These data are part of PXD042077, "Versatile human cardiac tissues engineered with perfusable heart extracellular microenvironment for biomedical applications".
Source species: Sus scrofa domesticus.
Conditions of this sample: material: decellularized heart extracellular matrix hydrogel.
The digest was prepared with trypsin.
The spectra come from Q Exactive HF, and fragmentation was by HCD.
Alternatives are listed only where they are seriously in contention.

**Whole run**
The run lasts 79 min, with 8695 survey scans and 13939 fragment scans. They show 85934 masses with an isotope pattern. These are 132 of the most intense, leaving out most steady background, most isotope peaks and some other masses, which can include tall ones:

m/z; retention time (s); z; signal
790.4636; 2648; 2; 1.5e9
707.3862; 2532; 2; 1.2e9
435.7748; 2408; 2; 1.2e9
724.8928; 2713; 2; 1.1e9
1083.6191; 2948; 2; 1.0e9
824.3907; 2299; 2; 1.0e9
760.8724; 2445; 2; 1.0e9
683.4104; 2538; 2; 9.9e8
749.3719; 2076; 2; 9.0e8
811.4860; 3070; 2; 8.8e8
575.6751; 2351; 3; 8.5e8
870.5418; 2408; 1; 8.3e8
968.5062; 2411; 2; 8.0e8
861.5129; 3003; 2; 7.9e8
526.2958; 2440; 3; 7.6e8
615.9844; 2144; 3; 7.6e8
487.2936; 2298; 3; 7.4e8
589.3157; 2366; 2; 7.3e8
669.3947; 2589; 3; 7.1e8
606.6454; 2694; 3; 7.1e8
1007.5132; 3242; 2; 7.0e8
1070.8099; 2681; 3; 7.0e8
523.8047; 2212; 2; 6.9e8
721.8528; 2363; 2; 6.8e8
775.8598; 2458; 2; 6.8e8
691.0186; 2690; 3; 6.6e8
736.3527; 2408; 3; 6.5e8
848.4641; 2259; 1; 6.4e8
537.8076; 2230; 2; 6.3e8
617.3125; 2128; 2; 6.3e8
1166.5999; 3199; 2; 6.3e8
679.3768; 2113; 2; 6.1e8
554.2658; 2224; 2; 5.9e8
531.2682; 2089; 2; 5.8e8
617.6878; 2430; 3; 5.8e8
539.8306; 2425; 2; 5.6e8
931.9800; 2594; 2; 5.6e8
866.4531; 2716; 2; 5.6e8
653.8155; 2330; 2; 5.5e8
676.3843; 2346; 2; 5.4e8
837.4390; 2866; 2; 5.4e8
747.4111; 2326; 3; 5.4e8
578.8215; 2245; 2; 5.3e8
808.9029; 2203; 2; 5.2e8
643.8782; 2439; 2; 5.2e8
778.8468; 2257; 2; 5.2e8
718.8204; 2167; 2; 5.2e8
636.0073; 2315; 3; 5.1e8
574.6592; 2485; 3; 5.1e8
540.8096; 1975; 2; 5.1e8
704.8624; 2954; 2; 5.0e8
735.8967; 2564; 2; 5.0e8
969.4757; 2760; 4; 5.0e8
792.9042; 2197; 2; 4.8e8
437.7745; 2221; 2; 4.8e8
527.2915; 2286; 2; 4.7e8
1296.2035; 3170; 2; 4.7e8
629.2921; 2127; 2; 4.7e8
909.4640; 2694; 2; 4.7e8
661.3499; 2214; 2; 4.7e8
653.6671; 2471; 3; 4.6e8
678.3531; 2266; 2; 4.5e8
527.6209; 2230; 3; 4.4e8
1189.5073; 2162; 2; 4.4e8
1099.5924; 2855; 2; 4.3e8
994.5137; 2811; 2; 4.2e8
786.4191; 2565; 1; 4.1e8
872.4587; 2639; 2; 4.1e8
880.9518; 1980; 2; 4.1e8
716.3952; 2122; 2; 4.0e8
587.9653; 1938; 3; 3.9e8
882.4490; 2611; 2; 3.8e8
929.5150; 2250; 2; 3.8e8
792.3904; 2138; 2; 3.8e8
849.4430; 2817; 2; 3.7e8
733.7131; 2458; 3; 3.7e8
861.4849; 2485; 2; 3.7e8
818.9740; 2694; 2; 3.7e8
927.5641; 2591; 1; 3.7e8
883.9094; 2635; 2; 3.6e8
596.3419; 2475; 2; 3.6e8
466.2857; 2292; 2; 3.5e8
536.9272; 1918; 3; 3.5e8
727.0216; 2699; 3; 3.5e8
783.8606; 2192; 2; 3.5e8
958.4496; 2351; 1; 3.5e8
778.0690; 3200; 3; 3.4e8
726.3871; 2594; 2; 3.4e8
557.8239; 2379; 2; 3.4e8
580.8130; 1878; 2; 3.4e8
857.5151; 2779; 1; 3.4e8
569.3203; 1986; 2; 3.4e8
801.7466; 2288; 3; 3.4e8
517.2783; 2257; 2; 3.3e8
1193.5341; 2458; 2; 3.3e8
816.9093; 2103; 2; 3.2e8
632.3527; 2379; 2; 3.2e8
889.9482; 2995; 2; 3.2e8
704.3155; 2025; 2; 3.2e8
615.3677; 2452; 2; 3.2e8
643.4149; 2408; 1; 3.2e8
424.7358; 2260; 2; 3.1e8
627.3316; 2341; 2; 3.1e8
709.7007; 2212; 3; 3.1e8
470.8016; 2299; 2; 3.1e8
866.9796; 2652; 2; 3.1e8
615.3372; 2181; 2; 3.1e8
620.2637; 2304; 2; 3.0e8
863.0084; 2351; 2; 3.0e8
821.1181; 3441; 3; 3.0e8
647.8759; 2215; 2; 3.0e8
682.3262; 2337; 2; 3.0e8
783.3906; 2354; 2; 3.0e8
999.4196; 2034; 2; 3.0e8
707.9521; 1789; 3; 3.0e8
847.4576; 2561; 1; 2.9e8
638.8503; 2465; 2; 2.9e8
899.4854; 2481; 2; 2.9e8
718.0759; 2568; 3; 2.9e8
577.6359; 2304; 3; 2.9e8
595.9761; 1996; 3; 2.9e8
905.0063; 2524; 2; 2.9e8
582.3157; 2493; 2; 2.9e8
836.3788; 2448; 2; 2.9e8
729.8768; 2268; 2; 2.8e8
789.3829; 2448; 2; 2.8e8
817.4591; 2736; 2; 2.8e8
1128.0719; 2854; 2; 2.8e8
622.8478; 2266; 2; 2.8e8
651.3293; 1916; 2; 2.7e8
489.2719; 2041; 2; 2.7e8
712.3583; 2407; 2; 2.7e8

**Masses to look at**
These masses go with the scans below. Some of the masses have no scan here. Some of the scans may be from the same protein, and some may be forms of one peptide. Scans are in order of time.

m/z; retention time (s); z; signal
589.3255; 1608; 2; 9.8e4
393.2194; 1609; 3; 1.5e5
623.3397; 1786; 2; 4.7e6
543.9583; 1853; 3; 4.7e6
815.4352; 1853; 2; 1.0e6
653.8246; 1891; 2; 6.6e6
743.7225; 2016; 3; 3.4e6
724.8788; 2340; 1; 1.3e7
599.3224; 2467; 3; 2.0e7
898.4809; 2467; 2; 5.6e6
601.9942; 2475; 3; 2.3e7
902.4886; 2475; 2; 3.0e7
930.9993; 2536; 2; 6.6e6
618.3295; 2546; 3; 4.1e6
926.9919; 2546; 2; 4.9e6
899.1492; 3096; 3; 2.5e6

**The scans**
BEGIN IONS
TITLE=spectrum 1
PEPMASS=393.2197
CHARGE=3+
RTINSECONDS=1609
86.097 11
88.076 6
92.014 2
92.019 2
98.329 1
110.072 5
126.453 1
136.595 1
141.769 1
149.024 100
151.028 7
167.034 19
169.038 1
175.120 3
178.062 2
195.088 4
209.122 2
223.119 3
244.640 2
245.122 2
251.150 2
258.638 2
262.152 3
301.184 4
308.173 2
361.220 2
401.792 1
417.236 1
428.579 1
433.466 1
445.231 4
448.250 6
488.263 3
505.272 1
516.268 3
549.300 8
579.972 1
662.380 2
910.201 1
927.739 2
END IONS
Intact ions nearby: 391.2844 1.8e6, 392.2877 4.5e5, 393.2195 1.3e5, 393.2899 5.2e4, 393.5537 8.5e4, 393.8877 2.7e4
Suggested sequence: GHLHALTSVSR (99%)
Interpreted peaks: y1 = 175.120 | y2 = 262.152 | y3 = 361.220 | y4 = 448.250 | y5 = 549.300 | y6 = 662.380 | b2 = 195.088 | b3 = 308.173 | b4 = 445.231 | b4^2+ = 223.119 | b5 = 516.268 | b5^2+ = 258.638 | y2-17 = 245.122 | a4 = 417.236 | imm L/I = 86.097 | imm H = 110.072

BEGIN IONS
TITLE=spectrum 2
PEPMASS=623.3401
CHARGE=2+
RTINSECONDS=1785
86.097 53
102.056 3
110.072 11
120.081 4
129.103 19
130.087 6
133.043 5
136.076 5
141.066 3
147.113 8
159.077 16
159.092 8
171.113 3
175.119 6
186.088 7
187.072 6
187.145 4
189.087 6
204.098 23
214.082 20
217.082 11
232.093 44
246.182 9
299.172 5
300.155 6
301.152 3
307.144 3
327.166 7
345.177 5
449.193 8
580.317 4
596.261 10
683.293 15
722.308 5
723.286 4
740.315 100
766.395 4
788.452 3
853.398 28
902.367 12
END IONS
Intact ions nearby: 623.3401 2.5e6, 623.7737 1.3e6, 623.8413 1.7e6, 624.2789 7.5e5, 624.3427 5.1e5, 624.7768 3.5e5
Suggested sequence: SEIQELKGDVK (90%)
Interpreted peaks: y1 = 147.113 | y2 = 246.182 | y7 = 788.452 | b2 = 217.082 | y1-18 = 129.103 | y1-17 = 130.087 | a2 = 189.087 | imm L/I = 86.097 | imm E = 102.056

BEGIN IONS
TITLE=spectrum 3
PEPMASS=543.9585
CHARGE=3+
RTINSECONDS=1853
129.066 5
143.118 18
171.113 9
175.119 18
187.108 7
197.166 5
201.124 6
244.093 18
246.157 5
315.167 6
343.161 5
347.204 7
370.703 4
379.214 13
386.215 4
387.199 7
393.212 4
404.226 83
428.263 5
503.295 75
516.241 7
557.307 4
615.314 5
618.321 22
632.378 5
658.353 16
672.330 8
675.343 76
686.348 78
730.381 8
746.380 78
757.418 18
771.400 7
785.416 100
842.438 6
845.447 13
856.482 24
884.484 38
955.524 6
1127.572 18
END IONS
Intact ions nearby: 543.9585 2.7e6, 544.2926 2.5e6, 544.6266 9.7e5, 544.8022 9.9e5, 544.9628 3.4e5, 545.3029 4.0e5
Suggested sequence: GITREEVVAGDVGTAR (99%)
Interpreted peaks: y1 = 175.119 | y2 = 246.157 | y3 = 347.204 | y4 = 404.226 | y5 = 503.295 | y6 = 618.321 | y7 = 675.343 | y8 = 746.380 | y9 = 845.447 | y14^2+ = 730.381 | b2 = 171.113 | b4 = 428.263 | b5 = 557.307 | b6 = 686.348 | b7 = 785.416 | b7^2+ = 393.212 | b8 = 884.484 | b9 = 955.524 | b11 = 1127.572 | y4-18 = 386.215 | y4-17 = 387.199 | a2 = 143.118 | a6 = 658.353 | a7 = 757.418 | internal-AG = 129.066 | internal-AGD = 244.093 | internal-VAGD = 343.161 | internal-TREE = 516.241

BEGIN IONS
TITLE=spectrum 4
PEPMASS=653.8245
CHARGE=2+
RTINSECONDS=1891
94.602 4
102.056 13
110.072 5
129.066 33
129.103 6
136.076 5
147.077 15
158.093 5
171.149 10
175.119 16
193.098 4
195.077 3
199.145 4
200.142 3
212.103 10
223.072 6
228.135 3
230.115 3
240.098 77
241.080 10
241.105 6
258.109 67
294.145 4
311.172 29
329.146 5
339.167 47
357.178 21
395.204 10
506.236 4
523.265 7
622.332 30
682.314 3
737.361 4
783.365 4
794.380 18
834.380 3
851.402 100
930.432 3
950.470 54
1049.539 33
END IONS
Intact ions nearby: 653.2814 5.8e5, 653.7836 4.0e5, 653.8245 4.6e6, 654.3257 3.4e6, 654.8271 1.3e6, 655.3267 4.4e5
Suggested sequence: EQVVGGDVQGYR (99%)
Interpreted peaks: y1 = 175.119 | y3 = 395.204 | y4 = 523.265 | y5 = 622.332 | y6 = 737.361 | y7 = 794.380 | y8 = 851.402 | y9 = 950.470 | y10 = 1049.539 | b2 = 258.109 | b3 = 357.178 | y1-17 = 158.093 | y4-17 = 506.236 | y8-17 = 834.380 | b2-18 = 240.098 | b2-17 = 241.080 | b3-18 = 339.167 | a1 = 102.056 | a2 = 230.115 | internal-VV-28 = 171.149 | internal-VV = 199.145 | internal-QV-28 = 200.142 | internal-QV = 228.135 | internal-VGGD = 329.146 | imm Y = 136.076

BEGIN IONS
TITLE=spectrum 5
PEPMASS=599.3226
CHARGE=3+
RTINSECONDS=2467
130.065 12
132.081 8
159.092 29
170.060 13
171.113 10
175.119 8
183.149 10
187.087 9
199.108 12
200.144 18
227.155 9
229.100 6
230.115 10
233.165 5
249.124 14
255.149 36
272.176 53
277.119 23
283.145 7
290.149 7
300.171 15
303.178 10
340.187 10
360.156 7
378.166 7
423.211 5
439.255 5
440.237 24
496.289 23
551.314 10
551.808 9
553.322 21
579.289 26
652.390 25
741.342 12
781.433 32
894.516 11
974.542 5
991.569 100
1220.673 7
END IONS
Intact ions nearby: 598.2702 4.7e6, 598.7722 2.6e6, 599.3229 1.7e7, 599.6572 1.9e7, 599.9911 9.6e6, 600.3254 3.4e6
Suggested sequence: WLFETQPLEVIHQR (99%)
Interpreted peaks: y1 = 175.119 | y2 = 303.178 | y3 = 440.237 | y4 = 553.322 | y5 = 652.390 | y6 = 781.433 | y7 = 894.516 | y8 = 991.569 | y8^2+ = 496.289 | y10 = 1220.673 | b2 = 300.171 | y3-17 = 423.211 | y8-17 = 974.542 | y9-18^2+ = 551.314 | y9-17^2+ = 551.808 | a2 = 272.176 | internal-TQ = 230.115 | internal-FE-28 = 249.124 | internal-FE = 277.119 | internal-PLE = 340.187 | internal-FET-18 = 360.156 | internal-FET = 378.166 | internal-PLEV = 439.255 | imm W = 159.092

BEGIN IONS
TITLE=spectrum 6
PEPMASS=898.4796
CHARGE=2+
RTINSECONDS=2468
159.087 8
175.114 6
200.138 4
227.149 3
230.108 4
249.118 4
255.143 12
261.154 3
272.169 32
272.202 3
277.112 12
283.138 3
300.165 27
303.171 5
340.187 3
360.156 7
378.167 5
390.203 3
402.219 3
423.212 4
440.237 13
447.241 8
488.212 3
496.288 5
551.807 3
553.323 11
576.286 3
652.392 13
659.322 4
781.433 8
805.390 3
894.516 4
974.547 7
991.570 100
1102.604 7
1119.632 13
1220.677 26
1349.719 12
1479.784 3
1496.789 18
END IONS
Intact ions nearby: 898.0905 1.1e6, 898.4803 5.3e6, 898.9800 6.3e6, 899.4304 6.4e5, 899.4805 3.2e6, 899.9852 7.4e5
Same neutral mass as scan 5, in a different charge state and at about the same time. Recurring here: scan 5's y3, y4, y5, y6, y7, y8, y8^2+ and y10.
Suggested sequence: WLFETQPLEVIHQR (99%)
Interpreted peaks: y3 = 440.237 | y4 = 553.323 | y5 = 652.392 | y6 = 781.433 | y7 = 894.516 | y8 = 991.570 | y8^2+ = 496.288 | y9 = 1119.632 | y10 = 1220.677 | y11 = 1349.719 | y12 = 1496.789 | b3 = 447.241 | b4 = 576.286 | b6 = 805.390 | y3-17 = 423.212 | y8-17 = 974.547 | y9-17 = 1102.604 | y9-17^2+ = 551.807 | b5-18 = 659.322 | internal-PLE = 340.187 | internal-FET-18 = 360.156 | internal-FET = 378.167 | internal-LFE = 390.203

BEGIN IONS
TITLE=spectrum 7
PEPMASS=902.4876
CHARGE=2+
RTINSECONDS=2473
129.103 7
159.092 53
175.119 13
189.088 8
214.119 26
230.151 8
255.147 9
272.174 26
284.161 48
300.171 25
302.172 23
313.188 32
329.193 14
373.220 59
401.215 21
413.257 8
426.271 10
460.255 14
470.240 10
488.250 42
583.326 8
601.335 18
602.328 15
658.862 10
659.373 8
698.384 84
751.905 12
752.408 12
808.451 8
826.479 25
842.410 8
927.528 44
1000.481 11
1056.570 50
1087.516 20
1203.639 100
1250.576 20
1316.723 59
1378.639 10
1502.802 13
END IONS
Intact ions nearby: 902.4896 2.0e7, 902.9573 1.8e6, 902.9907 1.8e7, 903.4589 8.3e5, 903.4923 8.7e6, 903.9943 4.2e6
Suggested sequence: STLWLFETKPLDTPR (99%)
Interpreted peaks: y1 = 175.119 | y2 = 272.174 | y3 = 373.220 | y6 = 698.384 | y7 = 826.479 | y8 = 927.528 | y9 = 1056.570 | y12 = 1502.802 | y12^2+ = 751.905 | y13^2+ = 808.451 | b2 = 189.088 | b3 = 302.172 | b4 = 488.250 | b5 = 601.335 | b10 = 1203.639 | b10^2+ = 602.328 | b11 = 1316.723 | b11^2+ = 658.862 | y2-17 = 255.147 | b3-18 = 284.161 | b4-18 = 470.240 | b5-18 = 583.326 | a4 = 460.255 | internal-TK = 230.151 | internal-LW = 300.171 | internal-LWL = 413.257 | imm W = 159.092 | y12^2+ M+1 = 752.408

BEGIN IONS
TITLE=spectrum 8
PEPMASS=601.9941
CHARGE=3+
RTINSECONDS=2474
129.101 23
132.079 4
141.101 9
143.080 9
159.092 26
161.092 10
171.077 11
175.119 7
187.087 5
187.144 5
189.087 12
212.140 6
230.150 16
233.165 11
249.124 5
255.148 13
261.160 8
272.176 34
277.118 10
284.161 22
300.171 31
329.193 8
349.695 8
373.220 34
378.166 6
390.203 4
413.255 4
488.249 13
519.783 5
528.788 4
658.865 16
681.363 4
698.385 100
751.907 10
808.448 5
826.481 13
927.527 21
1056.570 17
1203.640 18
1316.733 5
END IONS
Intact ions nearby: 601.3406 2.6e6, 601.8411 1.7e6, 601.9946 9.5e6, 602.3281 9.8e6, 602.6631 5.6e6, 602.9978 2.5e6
The same neutral mass as scan 7, at another charge and at about the same time. Recurring here: scan 7's y2, y3, y6, y7, y8, y9, y12^2+ and y13^2+.
Suggested sequence: STLWLFETKPLDTPR (99%)
Interpreted peaks: y1 = 175.119 | y2 = 272.176 | y3 = 373.220 | y6 = 698.385 | y6^2+ = 349.695 | y7 = 826.481 | y8 = 927.527 | y9 = 1056.570 | y9^2+ = 528.788 | y12^2+ = 751.907 | y13^2+ = 808.448 | b2 = 189.087 | b4 = 488.249 | b10 = 1203.640 | b11 = 1316.733 | b11^2+ = 658.865 | y2-17 = 255.148 | y6-17 = 681.363 | y9-18^2+ = 519.783 | b2-18 = 171.077 | b3-18 = 284.161 | a2 = 161.092 | internal-TK-18 = 212.140 | internal-TK = 230.150 | internal-LF-28 = 233.165 | internal-FE-28 = 249.124 | internal-LF = 261.160 | internal-FE = 277.118 | internal-LW = 300.171 | internal-FET = 378.166 | internal-LFE = 390.203 | internal-LWL = 413.255 | imm W = 159.092

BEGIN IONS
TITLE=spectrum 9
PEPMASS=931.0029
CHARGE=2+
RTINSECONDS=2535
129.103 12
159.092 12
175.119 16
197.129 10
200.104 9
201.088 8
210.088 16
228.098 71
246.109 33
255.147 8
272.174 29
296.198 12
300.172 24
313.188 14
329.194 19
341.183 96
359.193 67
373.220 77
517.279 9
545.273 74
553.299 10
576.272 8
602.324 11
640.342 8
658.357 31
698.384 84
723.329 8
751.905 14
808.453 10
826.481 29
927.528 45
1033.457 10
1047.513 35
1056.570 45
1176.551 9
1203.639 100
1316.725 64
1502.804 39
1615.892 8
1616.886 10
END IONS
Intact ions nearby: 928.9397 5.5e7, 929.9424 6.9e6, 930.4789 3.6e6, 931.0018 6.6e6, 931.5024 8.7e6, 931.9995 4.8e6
Compared with scan 7, the neutral mass is about 57.03 Da heavier. Recurring here: that scan's y3, y6, y7, y8, y9, y12, y12^2+ and y13^2+. Moved by the same mass: that scan's b3 to 359.193, b4 to 545.273, b5 to 658.357.
Suggested sequence: (cam)-STLWLFETKPLDTPR (75%)
Interpreted peaks: y1 = 175.119 | y2 = 272.174 | y3 = 373.220 | y6 = 698.384 | y7 = 826.481 | y8 = 927.528 | y9 = 1056.570 | y10 = 1203.639 | y10^2+ = 602.324 | y11 = 1316.725 | y12 = 1502.804 | y12^2+ = 751.905 | y13 = 1615.892 | y13^2+ = 808.453 | b2 = 246.109 | b3 = 359.193 | b4 = 545.273 | b5 = 658.357 | y2-17 = 255.147 | b2-18 = 228.098 | b3-18 = 341.183 | b5-18 = 640.342 | a4 = 517.279 | internal-LW = 300.172 | imm W = 159.092 | y13 M+1 = 1616.886

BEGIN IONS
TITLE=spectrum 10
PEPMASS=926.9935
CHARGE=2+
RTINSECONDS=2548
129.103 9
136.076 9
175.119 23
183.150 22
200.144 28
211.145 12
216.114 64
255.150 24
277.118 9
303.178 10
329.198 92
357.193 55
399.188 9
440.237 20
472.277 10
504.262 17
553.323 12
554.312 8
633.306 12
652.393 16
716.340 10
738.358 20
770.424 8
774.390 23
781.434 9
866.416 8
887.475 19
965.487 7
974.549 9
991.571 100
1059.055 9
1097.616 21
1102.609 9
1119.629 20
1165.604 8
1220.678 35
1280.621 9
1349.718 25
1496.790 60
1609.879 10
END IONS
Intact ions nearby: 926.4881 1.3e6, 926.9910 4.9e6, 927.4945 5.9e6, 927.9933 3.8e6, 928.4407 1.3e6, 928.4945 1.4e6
Relative to scan 5, this peptide measures about 57.03 Da heavier. Shared peaks include that scan's y1, y2, y3, y4, y5, y6, y8 and y10. Shifted by that mass: scan 5's b2 to 357.193.
Suggested sequence: (cam)-WLFETQPLEVIHQR (85%)
Interpreted peaks: y1 = 175.119 | y2 = 303.178 | y3 = 440.237 | y4 = 553.323 | y5 = 652.393 | y6 = 781.434 | y8 = 991.571 | y9 = 1119.629 | y10 = 1220.678 | y11 = 1349.718 | y12 = 1496.790 | y13 = 1609.879 | b2 = 357.193 | b3 = 504.262 | b4 = 633.306 | y8-17 = 974.549 | y9-17 = 1102.609 | b5-18 = 716.340 | a1 = 216.114 | a2 = 329.198 | internal-PL-28 = 183.150 | internal-PL = 211.145 | internal-FE = 277.118

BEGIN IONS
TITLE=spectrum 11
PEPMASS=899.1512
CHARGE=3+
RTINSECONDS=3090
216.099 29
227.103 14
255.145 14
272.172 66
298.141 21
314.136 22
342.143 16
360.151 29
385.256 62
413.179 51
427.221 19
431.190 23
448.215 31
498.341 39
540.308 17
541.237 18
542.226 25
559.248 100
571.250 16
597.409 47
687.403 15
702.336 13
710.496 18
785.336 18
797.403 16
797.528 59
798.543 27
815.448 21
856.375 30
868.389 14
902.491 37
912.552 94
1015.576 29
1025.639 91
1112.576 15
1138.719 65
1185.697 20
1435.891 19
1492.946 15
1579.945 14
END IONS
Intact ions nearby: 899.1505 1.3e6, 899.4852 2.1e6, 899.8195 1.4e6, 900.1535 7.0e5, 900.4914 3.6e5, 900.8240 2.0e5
Suggested sequence: SPEILQESQQELQGLLSQVQALEK (90%)
Interpreted peaks: y6 = 687.403 | y7 = 815.448 | y8 = 902.491 | y9 = 1015.576 | y11 = 1185.697 | b3 = 314.136 | b4 = 427.221 | b5 = 540.308 | b7 = 797.403

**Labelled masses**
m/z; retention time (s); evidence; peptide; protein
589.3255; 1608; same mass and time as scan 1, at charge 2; GHLHALTSVSR; XIRP1
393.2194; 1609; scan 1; GHLHALTSVSR; XIRP1
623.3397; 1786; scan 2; SEIQELKGDVK; XIRP1
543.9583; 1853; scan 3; GITREEVVAGDVGTAR; XIRP1
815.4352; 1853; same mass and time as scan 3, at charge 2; GITREEVVAGDVGTAR; XIRP1
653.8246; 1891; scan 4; EQVVGGDVQGYR; XIRP1
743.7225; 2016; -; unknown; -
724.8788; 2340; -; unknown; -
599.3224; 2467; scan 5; WLFETQPLEVIHQR; XIRP1
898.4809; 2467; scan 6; WLFETQPLEVIHQR; XIRP1
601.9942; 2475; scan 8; STLWLFETKPLDTPR; XIRP1
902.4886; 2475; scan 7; STLWLFETKPLDTPR; XIRP1
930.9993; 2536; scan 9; (cam)-STLWLFETKPLDTPR (uncertain); XIRP1, if the peptide is right
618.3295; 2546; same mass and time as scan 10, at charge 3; (cam)-WLFETQPLEVIHQR; XIRP1
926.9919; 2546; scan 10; (cam)-WLFETQPLEVIHQR; XIRP1
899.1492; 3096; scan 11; SPEILQESQQELQGLLSQVQALEK; a variant or close relative of XIRP1

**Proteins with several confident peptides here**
- Scans 1, 2, 3, 4, 5, 6, 7, 8, 10 and 11: 7 peptides of Xin actin binding repeat containing 1 (XIRP1, A0A8D1GT57) or of its close relatives. Scan 9 may belong here too.